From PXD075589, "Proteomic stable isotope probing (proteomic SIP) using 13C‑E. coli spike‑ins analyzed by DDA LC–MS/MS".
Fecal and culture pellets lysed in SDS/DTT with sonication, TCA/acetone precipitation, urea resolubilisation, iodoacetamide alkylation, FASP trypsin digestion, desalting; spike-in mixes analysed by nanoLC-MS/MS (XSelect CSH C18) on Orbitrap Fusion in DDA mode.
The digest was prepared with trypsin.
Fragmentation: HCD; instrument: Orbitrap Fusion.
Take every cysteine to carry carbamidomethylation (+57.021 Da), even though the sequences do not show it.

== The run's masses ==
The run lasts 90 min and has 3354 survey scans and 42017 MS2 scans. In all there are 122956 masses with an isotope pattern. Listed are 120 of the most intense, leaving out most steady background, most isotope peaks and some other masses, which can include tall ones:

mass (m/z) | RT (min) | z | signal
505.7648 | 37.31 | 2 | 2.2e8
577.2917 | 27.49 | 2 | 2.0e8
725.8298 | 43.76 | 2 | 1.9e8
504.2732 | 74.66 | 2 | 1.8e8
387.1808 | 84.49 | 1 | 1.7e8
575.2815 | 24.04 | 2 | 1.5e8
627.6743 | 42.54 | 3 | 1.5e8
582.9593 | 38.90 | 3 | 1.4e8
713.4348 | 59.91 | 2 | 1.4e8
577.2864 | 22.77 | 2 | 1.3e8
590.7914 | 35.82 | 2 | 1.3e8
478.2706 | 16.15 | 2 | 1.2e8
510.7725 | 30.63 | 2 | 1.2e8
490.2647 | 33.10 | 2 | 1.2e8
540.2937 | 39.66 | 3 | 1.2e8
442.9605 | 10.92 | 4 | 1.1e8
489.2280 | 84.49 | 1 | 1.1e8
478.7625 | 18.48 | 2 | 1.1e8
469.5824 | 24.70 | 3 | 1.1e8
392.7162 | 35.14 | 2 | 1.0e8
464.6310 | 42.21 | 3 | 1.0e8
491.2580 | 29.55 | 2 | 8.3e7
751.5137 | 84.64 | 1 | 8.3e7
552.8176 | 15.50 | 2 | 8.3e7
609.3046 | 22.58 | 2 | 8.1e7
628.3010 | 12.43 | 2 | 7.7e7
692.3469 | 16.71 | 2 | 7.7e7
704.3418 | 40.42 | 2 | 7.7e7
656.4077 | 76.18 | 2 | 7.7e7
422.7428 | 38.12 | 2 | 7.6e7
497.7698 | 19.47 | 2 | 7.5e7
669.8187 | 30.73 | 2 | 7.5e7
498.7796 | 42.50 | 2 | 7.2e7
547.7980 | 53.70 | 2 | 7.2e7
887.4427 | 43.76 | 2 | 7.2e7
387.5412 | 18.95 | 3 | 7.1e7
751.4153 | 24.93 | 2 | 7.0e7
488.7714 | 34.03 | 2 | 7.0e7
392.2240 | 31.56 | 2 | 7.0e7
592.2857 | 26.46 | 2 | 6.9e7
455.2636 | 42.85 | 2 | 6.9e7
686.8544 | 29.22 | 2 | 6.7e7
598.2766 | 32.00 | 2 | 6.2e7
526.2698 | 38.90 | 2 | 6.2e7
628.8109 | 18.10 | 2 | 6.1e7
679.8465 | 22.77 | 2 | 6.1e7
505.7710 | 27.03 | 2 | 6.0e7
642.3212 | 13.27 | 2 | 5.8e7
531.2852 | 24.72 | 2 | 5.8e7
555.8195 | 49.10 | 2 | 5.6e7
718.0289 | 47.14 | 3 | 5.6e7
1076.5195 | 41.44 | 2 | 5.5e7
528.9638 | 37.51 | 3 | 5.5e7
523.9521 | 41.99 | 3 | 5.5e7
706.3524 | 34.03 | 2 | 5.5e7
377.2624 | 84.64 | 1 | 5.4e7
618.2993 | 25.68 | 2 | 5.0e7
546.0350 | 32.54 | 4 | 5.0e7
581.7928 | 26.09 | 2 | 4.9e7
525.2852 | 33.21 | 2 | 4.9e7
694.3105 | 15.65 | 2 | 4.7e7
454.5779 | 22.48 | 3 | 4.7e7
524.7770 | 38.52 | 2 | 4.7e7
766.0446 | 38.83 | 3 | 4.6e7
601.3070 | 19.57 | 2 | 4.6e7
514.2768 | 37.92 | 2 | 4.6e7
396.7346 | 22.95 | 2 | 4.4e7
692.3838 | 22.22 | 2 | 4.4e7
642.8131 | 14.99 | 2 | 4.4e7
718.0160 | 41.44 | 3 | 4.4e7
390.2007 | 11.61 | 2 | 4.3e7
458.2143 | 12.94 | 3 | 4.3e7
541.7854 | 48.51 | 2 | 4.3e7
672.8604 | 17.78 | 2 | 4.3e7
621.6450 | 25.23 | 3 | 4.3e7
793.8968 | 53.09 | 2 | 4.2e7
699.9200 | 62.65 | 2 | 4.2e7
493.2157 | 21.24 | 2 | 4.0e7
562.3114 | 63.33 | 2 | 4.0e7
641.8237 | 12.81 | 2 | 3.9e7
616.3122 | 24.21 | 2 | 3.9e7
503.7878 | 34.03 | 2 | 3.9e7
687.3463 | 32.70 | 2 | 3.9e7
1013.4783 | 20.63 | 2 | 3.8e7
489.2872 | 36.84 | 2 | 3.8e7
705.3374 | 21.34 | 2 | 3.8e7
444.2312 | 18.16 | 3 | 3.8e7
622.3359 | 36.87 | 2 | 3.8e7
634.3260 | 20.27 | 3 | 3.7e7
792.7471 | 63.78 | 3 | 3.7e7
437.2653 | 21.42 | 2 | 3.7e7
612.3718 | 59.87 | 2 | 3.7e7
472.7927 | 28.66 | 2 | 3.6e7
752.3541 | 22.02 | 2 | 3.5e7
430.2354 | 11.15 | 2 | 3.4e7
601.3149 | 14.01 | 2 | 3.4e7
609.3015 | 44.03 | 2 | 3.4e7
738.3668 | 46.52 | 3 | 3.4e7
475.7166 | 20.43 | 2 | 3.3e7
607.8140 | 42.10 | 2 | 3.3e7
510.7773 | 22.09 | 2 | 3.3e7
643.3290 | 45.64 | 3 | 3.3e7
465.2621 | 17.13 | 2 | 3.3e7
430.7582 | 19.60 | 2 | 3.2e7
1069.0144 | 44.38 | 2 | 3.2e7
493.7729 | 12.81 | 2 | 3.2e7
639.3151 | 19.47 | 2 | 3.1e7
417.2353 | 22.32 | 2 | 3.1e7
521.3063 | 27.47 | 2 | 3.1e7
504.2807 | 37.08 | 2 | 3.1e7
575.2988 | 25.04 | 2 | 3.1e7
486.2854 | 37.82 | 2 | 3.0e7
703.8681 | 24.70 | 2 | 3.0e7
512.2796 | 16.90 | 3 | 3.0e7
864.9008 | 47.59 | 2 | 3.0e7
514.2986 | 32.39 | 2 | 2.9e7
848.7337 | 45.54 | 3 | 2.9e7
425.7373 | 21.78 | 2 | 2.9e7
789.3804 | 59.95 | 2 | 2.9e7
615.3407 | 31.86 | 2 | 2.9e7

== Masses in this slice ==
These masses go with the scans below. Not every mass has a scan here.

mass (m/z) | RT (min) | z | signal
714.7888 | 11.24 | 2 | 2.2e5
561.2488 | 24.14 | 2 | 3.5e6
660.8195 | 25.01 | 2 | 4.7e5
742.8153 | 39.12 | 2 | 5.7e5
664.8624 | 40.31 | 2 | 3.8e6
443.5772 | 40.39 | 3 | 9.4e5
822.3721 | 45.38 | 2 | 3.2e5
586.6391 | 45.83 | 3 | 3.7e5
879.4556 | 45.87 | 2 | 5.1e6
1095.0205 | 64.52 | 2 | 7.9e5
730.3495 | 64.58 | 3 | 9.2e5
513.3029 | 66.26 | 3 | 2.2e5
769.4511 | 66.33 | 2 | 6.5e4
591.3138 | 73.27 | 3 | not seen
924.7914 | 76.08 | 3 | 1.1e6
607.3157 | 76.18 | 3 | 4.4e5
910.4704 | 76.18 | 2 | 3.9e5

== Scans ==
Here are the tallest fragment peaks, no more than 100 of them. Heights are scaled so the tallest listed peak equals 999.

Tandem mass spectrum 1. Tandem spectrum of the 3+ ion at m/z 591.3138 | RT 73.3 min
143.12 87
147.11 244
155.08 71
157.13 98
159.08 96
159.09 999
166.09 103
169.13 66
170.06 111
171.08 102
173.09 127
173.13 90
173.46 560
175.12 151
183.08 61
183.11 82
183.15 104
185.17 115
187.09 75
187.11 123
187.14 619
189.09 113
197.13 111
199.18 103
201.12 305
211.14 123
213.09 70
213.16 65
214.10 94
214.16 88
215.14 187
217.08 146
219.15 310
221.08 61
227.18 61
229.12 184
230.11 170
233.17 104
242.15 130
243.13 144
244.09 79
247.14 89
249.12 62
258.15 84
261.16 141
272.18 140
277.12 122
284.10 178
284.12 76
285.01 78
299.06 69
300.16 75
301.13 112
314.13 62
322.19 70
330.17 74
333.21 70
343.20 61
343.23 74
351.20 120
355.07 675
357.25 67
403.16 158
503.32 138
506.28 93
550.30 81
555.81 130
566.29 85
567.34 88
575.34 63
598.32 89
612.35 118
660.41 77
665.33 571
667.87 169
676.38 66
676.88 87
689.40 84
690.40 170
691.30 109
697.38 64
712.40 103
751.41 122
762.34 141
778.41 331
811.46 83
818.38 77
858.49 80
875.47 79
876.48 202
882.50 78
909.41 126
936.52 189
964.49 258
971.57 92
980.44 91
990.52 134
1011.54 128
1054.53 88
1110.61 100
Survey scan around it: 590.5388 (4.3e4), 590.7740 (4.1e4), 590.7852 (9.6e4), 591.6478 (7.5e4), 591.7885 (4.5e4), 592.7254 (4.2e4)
What each peak is: 147.11 y1+ | 213.09 b2-H2O+ | 258.15 y2-H2O+ | 314.13 b3-H2O+ | 506.28 y9++ | 555.81 y10++ | 575.34 y5+ | 612.35 y11++ | 667.87 y12-NH3++ | 676.38 y12++ | 676.88 y12++ isotope | 712.40 y6+ | 811.46 y7+ | 882.50 y8+ | 1011.54 y9+ | 1110.61 y10+
Call: ETTSQIVEAVHSVLEK via the M+2 peak
Certainty: 90%

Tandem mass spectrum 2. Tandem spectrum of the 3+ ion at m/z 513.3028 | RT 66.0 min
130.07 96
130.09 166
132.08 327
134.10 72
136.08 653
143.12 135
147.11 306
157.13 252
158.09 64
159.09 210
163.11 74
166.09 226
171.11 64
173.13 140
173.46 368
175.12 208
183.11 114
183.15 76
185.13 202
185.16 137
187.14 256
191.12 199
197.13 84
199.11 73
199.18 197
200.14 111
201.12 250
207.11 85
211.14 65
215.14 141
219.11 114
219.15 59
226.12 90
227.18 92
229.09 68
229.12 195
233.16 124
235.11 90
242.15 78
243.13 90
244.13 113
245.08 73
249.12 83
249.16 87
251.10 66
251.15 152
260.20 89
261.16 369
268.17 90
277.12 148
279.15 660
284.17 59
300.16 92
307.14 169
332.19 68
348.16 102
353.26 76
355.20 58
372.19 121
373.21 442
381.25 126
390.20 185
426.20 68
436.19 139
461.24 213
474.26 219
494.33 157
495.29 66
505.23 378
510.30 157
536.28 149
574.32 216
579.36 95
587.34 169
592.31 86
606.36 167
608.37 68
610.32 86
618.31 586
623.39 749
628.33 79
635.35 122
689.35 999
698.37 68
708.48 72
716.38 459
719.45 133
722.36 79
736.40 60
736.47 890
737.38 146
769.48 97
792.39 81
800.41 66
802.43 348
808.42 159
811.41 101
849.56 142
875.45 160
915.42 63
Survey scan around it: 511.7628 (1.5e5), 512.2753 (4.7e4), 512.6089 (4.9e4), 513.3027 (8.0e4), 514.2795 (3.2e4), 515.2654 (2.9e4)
What each peak is: 130.09 y1-NH3+ | 147.11 y1+ | 226.12 b2-NH3+ | 244.13 y2-NH3+ | 261.16 y2+ | 268.17 internal-PLG | 300.16 internal-ALD | 372.19 y3-H2O+ | 381.25 internal-PLGL | 390.20 y3+ | 494.33 internal-PLGLL | 505.23 y4+ | 510.30 b5+ | 606.36 b6-NH3+ | 618.31 y5+ | 623.39 b6+ | 689.35 y6+ | 708.48 a7+ | 719.45 b7-NH3+ | 736.47 b7+ | 802.43 y7+ | 849.56 b8+
Call: KNPLGLLIALDENK
Certainty: 99%

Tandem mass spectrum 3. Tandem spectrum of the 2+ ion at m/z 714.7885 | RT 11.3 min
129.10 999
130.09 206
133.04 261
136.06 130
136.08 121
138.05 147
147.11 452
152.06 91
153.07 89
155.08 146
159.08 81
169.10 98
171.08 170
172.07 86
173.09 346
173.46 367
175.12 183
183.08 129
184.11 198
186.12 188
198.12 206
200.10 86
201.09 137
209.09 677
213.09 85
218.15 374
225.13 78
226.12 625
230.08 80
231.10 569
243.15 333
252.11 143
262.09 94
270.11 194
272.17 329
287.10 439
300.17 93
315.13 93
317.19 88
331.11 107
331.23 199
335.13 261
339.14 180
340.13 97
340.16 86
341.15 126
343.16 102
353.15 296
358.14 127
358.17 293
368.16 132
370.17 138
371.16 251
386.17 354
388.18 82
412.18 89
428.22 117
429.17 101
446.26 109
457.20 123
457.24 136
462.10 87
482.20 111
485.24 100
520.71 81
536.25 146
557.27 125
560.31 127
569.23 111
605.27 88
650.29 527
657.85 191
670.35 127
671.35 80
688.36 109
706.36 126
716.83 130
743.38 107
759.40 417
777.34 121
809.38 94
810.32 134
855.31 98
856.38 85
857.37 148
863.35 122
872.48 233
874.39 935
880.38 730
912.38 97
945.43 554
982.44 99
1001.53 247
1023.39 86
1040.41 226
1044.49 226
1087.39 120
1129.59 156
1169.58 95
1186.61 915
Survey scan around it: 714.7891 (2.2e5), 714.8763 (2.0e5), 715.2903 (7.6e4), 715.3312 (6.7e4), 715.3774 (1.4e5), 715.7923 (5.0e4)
What each peak is: 133.04 Imm-C(cam) | 173.09 a2+ | 183.08 b2-H2O+ | 201.09 b2+ | 213.09 y2-H2O+ | 231.10 y2+ | 270.11 b3-H2O+ | 371.16 b4-H2O+ | 482.20 y4+ | 520.71 y9++ | 569.23 y5+ | 650.29 y6-H2O+ | 863.35 y8-NH3+ | 880.38 y8+ | 1023.39 y9-NH3+ | 1040.41 y9+
Call: EASTCPDVSHNPD
Certainty: 99%

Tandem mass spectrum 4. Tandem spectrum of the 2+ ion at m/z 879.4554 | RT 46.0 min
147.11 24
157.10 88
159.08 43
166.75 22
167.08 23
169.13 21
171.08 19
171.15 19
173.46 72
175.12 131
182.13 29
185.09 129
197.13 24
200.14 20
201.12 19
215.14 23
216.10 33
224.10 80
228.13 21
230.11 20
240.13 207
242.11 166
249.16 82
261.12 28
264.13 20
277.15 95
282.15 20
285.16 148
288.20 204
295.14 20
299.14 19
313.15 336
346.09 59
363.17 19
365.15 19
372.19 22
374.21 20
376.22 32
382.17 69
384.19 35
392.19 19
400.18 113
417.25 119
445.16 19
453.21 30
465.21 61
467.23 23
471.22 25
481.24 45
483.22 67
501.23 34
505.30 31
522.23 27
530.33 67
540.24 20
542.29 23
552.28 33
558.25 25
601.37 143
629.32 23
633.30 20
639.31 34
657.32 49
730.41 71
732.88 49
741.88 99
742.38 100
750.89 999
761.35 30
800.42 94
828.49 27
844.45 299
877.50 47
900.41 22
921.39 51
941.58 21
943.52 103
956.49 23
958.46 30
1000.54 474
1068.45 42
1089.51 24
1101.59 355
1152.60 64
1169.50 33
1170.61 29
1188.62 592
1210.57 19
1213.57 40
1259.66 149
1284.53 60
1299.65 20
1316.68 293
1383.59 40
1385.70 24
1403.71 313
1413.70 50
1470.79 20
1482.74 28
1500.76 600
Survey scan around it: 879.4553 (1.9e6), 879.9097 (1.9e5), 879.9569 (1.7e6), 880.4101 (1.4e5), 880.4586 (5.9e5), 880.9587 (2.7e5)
What each peak is: 157.10 internal-GV | 159.08 b2+ | 167.08 internal-PS-H2O | 169.13 internal-VP-CO | 175.12 y1+ | 185.09 internal-PS | 197.13 internal-VP | 216.10 internal-SGA | 224.10 internal-PSG-H2O | 240.13 b3-H2O+ | 242.11 internal-PSG | 288.20 y2+ | 313.15 internal-PSGA | 372.19 internal-TGVN | 400.18 internal-GVNE | 417.25 y3+ | 481.24 b6-H2O+ | 501.23 internal-PSGAST | 530.33 y4+ | 542.29 y10-H2O++ | 552.28 b7-H2O+ | 601.37 y5+ | 629.32 a8+ | 639.31 b8-H2O+ | 657.32 b8+ | 730.41 y6+ | 741.88 y15-H2O++ | 742.38 y15-H2O++ isotope | 750.89 y15++ | 800.42 y16++ | 844.45 y7+ | 943.52 y8+ | 1000.54 y9+ | 1101.59 y10+ | 1170.61 y11-H2O+ | 1188.62 y11+ | 1210.57 b14-H2O+ | 1259.66 y12+ | 1299.65 y13-NH3+ | 1316.68 y13+ | 1385.70 y14-H2O+ | 1403.71 y14+ | 1500.76 y15+
Call: ASVPSGASTGVNEALELR
Certainty: 99%

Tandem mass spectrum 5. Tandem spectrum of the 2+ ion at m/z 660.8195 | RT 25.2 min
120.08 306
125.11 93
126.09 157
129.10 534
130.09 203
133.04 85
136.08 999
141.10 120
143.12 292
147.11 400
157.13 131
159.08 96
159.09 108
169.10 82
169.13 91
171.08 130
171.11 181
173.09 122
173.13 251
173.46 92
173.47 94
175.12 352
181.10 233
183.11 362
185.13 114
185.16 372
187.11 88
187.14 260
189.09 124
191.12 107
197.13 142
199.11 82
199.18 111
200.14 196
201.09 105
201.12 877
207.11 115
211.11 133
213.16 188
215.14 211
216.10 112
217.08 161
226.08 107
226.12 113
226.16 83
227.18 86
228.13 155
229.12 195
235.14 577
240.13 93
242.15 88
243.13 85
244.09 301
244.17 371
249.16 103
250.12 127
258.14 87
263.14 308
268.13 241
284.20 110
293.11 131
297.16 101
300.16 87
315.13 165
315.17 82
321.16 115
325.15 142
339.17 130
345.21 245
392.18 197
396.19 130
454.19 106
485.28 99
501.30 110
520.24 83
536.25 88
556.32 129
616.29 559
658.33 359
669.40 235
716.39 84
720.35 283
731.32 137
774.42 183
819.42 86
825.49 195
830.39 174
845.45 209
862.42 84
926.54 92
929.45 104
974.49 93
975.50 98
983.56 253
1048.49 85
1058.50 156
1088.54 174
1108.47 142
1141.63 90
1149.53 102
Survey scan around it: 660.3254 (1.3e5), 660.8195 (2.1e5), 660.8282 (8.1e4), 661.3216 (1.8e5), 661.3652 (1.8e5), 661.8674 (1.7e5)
What each peak is: 129.10 y1-H2O+ | 130.09 y1-NH3+ | 136.08 Imm-Y | 147.11 y1+ | 235.14 a2+ | 258.14 y2-H2O+ | 263.14 b2+ | 392.18 b3+ | 616.29 y5+ | 731.32 y6+ | 830.39 y7+ | 929.45 y8+ | 1058.50 y9+
Call: VYEVVDPENEK
Certainty: 99%

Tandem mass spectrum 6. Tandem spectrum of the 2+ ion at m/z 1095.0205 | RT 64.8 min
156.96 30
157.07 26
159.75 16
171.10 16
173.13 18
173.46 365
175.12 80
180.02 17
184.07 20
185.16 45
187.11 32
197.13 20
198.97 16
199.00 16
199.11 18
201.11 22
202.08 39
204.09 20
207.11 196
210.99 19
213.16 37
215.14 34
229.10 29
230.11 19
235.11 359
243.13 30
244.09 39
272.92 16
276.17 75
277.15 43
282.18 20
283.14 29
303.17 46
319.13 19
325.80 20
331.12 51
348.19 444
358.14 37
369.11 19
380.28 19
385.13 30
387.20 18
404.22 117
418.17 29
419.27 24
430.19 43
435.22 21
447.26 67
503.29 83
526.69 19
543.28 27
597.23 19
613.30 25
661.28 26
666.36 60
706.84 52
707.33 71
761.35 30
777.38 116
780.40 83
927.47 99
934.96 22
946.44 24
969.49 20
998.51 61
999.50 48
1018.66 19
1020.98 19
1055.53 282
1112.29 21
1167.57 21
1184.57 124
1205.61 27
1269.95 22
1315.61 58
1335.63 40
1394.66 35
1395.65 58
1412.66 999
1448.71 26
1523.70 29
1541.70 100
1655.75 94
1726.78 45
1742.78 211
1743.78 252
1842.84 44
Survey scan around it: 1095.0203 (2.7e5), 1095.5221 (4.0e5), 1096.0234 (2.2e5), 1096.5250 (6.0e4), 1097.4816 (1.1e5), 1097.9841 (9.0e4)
What each peak is: 175.12 y1+ | 184.07 internal-SN-H2O | 185.16 internal-LV-CO | 187.11 internal-VS | 201.11 internal-PM-CO | 202.08 internal-SN | 207.11 a2+ | 213.16 internal-LV | 229.10 internal-PM | 230.11 internal-QT | 235.11 b2+ | 244.09 internal-NE | 276.17 y2+ | 277.15 internal-YL | 331.12 internal-SNE | 348.19 b3+ | 358.14 internal-EPM | 387.20 y3-NH3+ | 404.22 y3+ | 419.27 a4+ | 430.19 internal-VSNE | 447.26 b4+ | 503.29 y4+ | 666.36 y5+ | 706.84 y12++ | 707.33 y12++ isotope | 777.38 b7+ | 780.40 y6+ | 927.47 y7+ | 998.51 y8+ | 1055.53 y9+ | 1184.57 y10+ | 1315.61 y11+ | 1394.66 y12-H2O+ | 1395.65 y12-NH3+ | 1412.66 y12+ | 1523.70 b14+ | 1541.70 y13+ | 1655.75 y14+ | 1742.78 y15+ | 1743.78 y15+ isotope
Call: AYLVSNEPMEGAFNYVQTR
Certainty: 99%

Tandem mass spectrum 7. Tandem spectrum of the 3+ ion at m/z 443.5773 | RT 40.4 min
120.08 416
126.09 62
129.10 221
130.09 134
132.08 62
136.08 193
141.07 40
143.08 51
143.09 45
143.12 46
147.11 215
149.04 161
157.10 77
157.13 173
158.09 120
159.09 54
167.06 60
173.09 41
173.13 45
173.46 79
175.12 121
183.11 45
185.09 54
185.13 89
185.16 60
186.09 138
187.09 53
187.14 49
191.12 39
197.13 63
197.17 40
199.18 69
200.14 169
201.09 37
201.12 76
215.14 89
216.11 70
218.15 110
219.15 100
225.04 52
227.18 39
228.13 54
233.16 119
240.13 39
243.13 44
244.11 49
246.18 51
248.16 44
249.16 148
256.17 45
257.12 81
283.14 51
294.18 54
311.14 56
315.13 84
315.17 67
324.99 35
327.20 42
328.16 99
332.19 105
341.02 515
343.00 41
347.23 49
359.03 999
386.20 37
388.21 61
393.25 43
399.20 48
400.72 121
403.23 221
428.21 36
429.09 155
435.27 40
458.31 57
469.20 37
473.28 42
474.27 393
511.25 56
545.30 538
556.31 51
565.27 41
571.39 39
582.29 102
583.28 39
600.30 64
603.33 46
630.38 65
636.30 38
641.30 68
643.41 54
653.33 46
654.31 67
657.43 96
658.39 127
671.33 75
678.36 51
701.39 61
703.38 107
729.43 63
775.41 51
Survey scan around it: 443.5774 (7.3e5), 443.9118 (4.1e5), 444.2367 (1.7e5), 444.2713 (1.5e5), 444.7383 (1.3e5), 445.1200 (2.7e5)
What each peak is: 129.10 y1-H2O+ | 130.09 y1-NH3+ | 147.11 y1+ | 158.09 a2+ | 186.09 b2+ | 200.14 y2-H2O+ | 201.12 y2-NH3+ | 218.15 y2+ | 256.17 internal-AAL | 257.12 internal-AAN | 315.13 b3+ | 315.17 y3-NH3+ | 327.20 internal-AALA | 328.16 internal-AAAN | 332.19 y3+ | 386.20 y4-NH3+ | 403.23 y4+ | 428.21 b4+ | 474.27 y5+ | 511.25 b5-H2O+ | 545.30 y6+ | 582.29 b6-H2O+ | 600.30 b6+ | 653.33 b7-H2O+ | 654.31 b7-NH3+ | 658.39 y7+ | 671.33 b7+ | 729.43 y8+
Call: NAELTAALAAANAK
Certainty: 99%

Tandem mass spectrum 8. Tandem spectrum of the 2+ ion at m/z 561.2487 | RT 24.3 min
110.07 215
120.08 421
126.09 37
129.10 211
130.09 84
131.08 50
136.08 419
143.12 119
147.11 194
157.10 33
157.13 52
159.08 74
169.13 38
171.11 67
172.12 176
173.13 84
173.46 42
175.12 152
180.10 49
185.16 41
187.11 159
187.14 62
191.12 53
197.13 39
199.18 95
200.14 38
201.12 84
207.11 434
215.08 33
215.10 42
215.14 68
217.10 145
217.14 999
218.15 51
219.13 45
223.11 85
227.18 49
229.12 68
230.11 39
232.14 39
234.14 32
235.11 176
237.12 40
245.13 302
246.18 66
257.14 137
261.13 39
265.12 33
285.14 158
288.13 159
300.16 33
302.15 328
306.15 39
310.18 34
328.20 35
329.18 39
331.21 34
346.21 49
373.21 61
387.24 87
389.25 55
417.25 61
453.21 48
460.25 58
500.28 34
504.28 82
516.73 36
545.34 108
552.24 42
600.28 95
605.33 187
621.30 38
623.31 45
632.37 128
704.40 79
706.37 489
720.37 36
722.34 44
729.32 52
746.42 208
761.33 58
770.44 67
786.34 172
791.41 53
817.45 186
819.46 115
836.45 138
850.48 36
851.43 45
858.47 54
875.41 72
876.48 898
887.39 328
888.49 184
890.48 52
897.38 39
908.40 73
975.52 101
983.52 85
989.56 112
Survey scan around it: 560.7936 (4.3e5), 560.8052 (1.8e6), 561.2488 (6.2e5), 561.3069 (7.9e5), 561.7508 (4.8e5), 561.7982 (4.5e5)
What each peak is: 120.08 Imm-F | 136.08 Imm-Y | 175.12 y1+ | 207.11 a2+ | 217.10 b2-H2O+ | 235.11 b2+ | 453.21 y3+ | 516.73 y8-H2O++ | 552.24 precursor-H2O++ | 600.28 y4+ | 729.32 y5+ | 786.34 y6+ | 887.39 y7+
Call: AYTGEFYDR
Certainty: 99%

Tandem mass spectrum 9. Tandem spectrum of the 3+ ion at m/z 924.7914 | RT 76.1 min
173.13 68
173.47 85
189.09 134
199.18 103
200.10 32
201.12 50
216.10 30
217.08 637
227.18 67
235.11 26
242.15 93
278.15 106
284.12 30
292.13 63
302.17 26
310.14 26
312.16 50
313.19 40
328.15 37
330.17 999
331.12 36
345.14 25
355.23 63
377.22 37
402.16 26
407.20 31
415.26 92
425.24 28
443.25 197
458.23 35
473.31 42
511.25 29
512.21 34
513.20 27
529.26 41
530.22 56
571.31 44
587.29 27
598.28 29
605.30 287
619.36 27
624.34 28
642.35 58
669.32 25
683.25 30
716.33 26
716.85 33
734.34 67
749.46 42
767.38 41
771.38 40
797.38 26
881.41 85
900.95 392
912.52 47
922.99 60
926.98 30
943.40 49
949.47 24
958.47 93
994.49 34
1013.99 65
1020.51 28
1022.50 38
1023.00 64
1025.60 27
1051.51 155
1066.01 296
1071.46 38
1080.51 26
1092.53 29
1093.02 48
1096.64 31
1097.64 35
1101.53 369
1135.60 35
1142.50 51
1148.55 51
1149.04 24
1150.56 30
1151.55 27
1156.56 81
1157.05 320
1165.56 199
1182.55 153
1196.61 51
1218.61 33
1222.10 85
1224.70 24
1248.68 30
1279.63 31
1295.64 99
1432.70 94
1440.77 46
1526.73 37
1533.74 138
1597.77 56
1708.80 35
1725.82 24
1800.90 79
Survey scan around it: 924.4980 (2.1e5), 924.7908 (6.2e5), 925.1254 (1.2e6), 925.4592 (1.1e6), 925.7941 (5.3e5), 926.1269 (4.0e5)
What each peak is: 173.13 internal-VT-CO | 189.09 a2+ | 199.18 internal-LI-CO | 200.10 internal-QA | 201.12 internal-VT | 216.10 internal-SQ | 217.08 b2+ | 227.18 internal-LI | 242.15 internal-IQ | 278.15 y2+ | 284.12 internal-DPA | 302.17 a3+ | 310.14 internal-EPT-H2O | 312.16 b3-H2O+ | 313.19 internal-IQA | 328.15 internal-EPT | 330.17 b3+ | 331.12 internal-SQD | 355.23 internal-LIQ | 402.16 internal-ASQD | 407.20 y3+ | 415.26 a4+ | 425.24 b4-H2O+ | 443.25 b4+ | 571.31 b5+ | 587.29 y5-H2O+ | 605.30 y5+ | 619.36 internal-PAVTHL | 624.34 b6-H2O+ | 642.35 b6+ | 716.33 y6-H2O+ | 716.85 y12++ | 734.34 y6+ | 767.38 y13++ | 881.41 y7+ | 900.95 y16++ | 949.47 y17-H2O++ | 958.47 y17++ | 994.49 y8+ | 1013.99 y18-NH3++ | 1022.50 y18++ | 1023.00 y18++ isotope | 1051.51 y9+ | 1066.01 y19++ | 1092.53 y20-H2O++ | 1093.02 y20-NH3++ | 1101.53 y20++ | 1156.56 y21-H2O++ | 1157.05 y21-NH3++ | 1165.56 y21++ | 1182.55 y10+ | 1222.10 y22++ | 1295.64 y11+ | 1432.70 y12+ | 1533.74 y13+ | 1800.90 y16+
Call: SELIQASQDPAVTHLMGLFEPTEMK
Certainty: 99%

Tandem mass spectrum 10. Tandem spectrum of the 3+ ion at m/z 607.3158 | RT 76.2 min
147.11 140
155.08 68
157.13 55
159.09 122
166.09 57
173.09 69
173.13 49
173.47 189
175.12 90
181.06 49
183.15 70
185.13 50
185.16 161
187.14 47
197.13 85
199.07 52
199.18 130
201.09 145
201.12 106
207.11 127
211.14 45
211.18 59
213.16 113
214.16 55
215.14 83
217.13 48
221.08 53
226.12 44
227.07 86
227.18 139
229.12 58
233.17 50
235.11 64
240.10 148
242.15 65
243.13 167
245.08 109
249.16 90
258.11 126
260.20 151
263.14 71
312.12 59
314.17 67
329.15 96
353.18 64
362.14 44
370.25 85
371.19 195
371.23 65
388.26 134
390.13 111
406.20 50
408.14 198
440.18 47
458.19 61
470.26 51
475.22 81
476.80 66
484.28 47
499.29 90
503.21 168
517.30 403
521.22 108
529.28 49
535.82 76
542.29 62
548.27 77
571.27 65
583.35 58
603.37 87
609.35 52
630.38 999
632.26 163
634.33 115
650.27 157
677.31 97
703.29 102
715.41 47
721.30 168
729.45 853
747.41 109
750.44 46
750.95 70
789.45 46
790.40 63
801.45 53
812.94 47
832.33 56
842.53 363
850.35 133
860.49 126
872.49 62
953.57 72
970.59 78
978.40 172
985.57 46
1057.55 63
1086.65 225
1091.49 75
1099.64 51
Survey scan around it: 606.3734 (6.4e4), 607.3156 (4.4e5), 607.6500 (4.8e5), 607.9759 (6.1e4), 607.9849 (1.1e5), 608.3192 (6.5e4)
What each peak is: 147.11 y1+ | 173.09 internal-EA-CO | 185.16 internal-LV-CO | 201.09 internal-EA | 213.16 internal-LV | 214.16 internal-QL-CO | 215.14 internal-LE-CO | 227.07 b2-H2O+ | 240.10 internal-EQ-H2O | 242.15 internal-QL | 243.13 internal-LE | 245.08 b2+ | 258.11 internal-EQ | 260.20 y2+ | 314.17 internal-LEA | 329.15 internal-AEQ | 353.18 internal-EQL-H2O | 370.25 y3-H2O+ | 371.19 internal-EQL | 371.23 y3-NH3+ | 388.26 y3+ | 390.13 b3-H2O+ | 406.20 internal-YLE | 408.14 b3+ | 458.19 internal-EAEQ | 470.26 internal-EQLV | 476.80 y8-H2O++ | 484.28 internal-IEQL | 499.29 y4-H2O+ | 503.21 b4-H2O+ | 517.30 y4+ | 521.22 b4+ | 630.38 y5+ | 632.26 b5-H2O+ | 650.27 b5+ | 703.29 b6-H2O+ | 721.30 b6+ | 729.45 y6+ | 832.33 b7-H2O+ | 842.53 y7+ | 850.35 b7+ | 953.57 y8-NH3+ | 970.59 y8+ | 978.40 b8+ | 1091.49 b9+ | 1099.64 y9+
Call: EDYLEAEQLVIEQLK
Certainty: 99%

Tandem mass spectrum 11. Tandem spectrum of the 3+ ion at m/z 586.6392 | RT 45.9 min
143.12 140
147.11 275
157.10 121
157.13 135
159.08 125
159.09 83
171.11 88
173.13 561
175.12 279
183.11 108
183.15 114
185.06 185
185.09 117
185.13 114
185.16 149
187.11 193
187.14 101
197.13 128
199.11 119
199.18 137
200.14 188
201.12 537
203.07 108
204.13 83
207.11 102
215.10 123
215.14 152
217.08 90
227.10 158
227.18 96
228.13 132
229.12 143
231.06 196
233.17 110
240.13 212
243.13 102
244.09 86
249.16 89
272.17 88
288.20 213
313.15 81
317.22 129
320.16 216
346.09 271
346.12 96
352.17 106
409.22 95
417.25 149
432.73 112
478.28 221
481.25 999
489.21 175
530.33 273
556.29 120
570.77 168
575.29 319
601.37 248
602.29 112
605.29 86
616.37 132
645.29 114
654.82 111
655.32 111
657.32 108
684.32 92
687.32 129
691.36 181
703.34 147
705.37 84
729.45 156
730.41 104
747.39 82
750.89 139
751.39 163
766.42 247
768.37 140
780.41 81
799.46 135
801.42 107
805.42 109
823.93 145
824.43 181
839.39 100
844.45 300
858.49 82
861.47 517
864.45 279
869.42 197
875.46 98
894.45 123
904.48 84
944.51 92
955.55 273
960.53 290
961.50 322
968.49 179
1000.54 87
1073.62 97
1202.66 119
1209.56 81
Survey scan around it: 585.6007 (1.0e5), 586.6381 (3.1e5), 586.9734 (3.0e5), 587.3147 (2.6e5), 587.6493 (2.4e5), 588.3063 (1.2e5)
The same neutral mass as scan 4, in a different charge state and at about the same time. The peaks in common include that scan's y2+, y3+, y4+, y5+, y6+, y7+, y9+ and y15++.
What each peak is: 159.08 b2+ | 175.12 y1+ | 240.13 b3-H2O+ | 288.20 y2+ | 417.25 y3+ | 530.33 y4+ | 601.37 y5+ | 657.32 b8+ | 730.41 y6+ | 750.89 y15++ | 751.39 y15++ isotope | 844.45 y7+ | 1000.54 y9+
Call: ASVPSGASTGVNEALELR
Certainty: 90%

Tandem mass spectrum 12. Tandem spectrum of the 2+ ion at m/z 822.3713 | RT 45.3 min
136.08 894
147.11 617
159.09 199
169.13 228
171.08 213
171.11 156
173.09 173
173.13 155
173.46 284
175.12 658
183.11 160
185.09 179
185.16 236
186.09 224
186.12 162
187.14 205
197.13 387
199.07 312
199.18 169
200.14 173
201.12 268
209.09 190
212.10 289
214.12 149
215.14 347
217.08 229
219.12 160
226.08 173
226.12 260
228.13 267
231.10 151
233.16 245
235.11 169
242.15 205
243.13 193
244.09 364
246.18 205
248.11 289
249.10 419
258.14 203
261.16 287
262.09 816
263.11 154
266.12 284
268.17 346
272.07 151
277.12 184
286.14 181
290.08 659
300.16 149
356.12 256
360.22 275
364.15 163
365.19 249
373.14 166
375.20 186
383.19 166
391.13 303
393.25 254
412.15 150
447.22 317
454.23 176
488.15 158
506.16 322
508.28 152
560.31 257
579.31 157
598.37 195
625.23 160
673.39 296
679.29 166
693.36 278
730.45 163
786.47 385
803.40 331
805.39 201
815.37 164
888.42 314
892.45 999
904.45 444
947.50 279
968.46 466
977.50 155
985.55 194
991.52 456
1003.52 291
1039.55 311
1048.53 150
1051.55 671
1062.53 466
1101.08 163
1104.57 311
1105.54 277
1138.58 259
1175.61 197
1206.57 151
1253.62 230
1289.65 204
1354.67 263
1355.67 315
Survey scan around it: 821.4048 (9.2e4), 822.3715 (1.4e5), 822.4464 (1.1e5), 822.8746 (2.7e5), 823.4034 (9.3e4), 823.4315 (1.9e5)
What each peak is: 147.11 y1+ | 246.18 y2+ | 262.09 a2+ | 272.07 b2-H2O+ | 290.08 b2+ | 364.15 internal-TDF | 391.13 b3+ | 393.25 y3+ | 488.15 b4-H2O+ | 506.16 b4+ | 508.28 y4+ | 579.31 y5+ | 693.36 y6+ | 803.40 y7-H2O+ | 892.45 y8+ | 991.52 y9+ | 1138.58 y10+ | 1253.62 y11+ | 1354.67 y12+ | 1355.67 y12+ isotope
Call: CETDFVAQNADFVK
Certainty: 99%
Further peaks fit a co-eluting peptide: NKPSYSPNIECGDNVIIINADK (3+, m/z 821.07): 447.22 y4+ | 560.31 y5+ | 673.39 y6+ | 786.47 y7+ | 888.42 b8+

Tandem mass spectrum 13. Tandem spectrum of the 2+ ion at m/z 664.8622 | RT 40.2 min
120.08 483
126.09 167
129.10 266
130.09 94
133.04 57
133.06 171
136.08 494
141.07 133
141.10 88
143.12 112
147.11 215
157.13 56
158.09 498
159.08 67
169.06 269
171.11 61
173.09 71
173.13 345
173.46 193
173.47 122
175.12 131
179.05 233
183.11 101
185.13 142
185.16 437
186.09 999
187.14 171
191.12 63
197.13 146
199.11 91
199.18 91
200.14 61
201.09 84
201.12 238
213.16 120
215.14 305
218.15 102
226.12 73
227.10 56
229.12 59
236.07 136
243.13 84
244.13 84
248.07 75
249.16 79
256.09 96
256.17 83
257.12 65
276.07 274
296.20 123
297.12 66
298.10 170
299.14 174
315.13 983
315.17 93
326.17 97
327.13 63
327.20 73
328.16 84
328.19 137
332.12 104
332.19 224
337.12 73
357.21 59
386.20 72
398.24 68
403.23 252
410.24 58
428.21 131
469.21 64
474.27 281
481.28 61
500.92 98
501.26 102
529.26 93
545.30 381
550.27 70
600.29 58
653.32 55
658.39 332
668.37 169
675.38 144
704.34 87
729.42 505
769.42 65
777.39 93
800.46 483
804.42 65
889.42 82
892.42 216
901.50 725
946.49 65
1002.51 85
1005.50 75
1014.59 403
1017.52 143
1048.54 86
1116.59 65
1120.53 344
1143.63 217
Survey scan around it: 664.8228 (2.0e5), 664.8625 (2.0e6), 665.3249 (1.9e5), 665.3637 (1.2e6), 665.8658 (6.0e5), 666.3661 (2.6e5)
The same neutral mass as scan 7, in a different charge state and at about the same time. Shared peaks include that scan's y1+, y2+, y3+, y4+, y5+, y6+, y7+ and y8+.
What each peak is: 129.10 y1-H2O+ | 130.09 y1-NH3+ | 147.11 y1+ | 157.13 internal-AL-CO | 158.09 a2+ | 169.06 b2-NH3+ | 173.09 internal-TA | 185.13 internal-AL | 186.09 b2+ | 187.14 internal-LT-CO | 197.13 internal-LT-H2O | 200.14 y2-H2O+ | 201.09 internal-AE | 201.12 y2-NH3+ | 215.14 internal-LT | 218.15 y2+ | 226.12 internal-TAA-H2O | 243.13 internal-EL | 244.13 internal-TAA | 256.17 internal-AAL | 257.12 internal-AAN | 297.12 b3-H2O+ | 298.10 b3-NH3+ | 315.13 b3+ | 315.17 y3-NH3+ | 327.20 internal-AALA | 328.16 internal-AAAN | 332.19 y3+ | 357.21 internal-LTAA | 386.20 y4-NH3+ | 403.23 y4+ | 428.21 b4+ | 474.27 y5+ | 529.26 b5+ | 545.30 y6+ | 600.29 b6+ | 653.32 b7-H2O+ | 658.39 y7+ | 729.42 y8+ | 800.46 y9+ | 1014.59 y11+ | 1143.63 y12+
Call: NAELTAALAAANAK
Certainty: 99%

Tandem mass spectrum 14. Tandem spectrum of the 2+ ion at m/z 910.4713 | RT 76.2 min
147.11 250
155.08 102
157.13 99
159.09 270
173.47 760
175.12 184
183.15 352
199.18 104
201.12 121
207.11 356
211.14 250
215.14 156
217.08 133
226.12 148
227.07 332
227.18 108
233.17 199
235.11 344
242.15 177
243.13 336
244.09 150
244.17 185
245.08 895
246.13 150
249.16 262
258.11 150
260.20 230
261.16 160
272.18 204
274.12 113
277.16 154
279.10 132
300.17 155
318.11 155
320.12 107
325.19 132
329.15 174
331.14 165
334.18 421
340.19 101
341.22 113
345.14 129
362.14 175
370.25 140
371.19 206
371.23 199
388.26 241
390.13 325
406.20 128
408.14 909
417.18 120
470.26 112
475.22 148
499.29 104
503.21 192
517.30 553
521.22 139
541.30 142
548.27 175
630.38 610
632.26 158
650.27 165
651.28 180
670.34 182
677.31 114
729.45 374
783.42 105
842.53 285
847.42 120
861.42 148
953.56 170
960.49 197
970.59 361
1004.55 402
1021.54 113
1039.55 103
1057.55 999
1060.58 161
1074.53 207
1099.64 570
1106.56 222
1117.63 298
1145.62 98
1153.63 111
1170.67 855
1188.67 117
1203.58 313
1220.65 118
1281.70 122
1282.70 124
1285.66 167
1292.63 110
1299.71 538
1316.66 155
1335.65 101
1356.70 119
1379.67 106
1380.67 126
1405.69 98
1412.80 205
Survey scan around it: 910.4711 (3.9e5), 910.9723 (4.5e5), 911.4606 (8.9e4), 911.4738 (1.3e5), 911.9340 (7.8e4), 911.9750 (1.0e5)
Same neutral mass as scan 10, at another charge and at about the same time. Recurring here: scan 10's y2+, y3+, y4+, y5+, y6+, y7+, y8+ and y9+.
What each peak is: 147.11 y1+ | 217.08 a2+ | 227.07 b2-H2O+ | 245.08 b2+ | 260.20 y2+ | 329.15 internal-AEQ | 341.22 internal-QLV | 370.25 y3-H2O+ | 371.19 internal-EQL | 371.23 y3-NH3+ | 388.26 y3+ | 390.13 b3-H2O+ | 406.20 internal-YLE | 408.14 b3+ | 470.26 internal-EQLV | 499.29 y4-H2O+ | 503.21 b4-H2O+ | 517.30 y4+ | 521.22 b4+ | 630.38 y5+ | 632.26 b5-H2O+ | 650.27 b5+ | 729.45 y6+ | 842.53 y7+ | 953.56 y8-NH3+ | 970.59 y8+ | 1099.64 y9+ | 1170.67 y10+ | 1281.70 y11-H2O+ | 1282.70 y11-NH3+ | 1299.71 y11+ | 1412.80 y12+
Call: EDYLEAEQLVIEQLK
Certainty: 99%

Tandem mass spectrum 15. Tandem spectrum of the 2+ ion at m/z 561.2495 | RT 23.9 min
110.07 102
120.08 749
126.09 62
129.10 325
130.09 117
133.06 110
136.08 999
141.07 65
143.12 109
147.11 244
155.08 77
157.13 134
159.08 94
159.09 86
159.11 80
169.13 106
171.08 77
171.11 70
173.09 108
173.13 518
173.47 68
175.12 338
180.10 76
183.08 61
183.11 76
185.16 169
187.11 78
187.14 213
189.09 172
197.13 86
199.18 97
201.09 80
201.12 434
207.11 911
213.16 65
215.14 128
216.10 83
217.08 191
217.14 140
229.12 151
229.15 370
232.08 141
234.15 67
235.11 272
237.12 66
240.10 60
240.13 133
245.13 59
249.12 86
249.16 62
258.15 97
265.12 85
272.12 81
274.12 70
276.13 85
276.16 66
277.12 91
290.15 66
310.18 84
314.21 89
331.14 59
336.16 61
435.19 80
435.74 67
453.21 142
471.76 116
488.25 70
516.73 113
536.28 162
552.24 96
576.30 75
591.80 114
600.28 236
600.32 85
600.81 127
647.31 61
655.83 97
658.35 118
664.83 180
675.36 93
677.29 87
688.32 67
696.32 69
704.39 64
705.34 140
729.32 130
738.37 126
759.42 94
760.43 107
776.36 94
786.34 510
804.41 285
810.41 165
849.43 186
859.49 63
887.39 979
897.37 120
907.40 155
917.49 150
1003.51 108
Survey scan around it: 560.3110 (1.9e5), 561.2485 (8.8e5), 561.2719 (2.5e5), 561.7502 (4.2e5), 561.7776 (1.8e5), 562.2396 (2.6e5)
Same precursor as scan 8 and at about the same time. Shared peaks include that scan's b2+, y1+, y3+, y4+, y5+, y6+ and y7+.
What each peak is: 120.08 Imm-F | 136.08 Imm-Y | 175.12 y1+ | 207.11 a2+ | 235.11 b2+ | 290.15 y2+ | 336.16 b3+ | 453.21 y3+ | 516.73 y8-H2O++ | 552.24 precursor-H2O++ | 600.28 y4+ | 729.32 y5+ | 786.34 y6+ | 887.39 y7+
Call: AYTGEFYDR
Certainty: 99%

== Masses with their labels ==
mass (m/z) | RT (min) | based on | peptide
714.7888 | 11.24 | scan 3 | EASTCPDVSHNPD
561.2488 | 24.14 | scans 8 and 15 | AYTGEFYDR
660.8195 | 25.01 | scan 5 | VYEVVDPENEK
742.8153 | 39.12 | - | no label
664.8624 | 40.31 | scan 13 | NAELTAALAAANAK
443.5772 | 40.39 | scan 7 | NAELTAALAAANAK
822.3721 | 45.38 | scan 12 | CETDFVAQNADFVK
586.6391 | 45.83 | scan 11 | ASVPSGASTGVNEALELR
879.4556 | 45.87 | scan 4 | ASVPSGASTGVNEALELR
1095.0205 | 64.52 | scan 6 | AYLVSNEPMEGAFNYVQTR
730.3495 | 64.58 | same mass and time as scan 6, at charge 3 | AYLVSNEPMEGAFNYVQTR
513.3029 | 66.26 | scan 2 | KNPLGLLIALDENK
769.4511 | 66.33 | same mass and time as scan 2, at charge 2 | KNPLGLLIALDENK
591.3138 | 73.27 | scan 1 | ETTSQIVEAVHSVLEK via the M+2 peak
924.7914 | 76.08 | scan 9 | SELIQASQDPAVTHLMGLFEPTEMK
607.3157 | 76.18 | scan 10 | EDYLEAEQLVIEQLK
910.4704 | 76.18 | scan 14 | EDYLEAEQLVIEQLK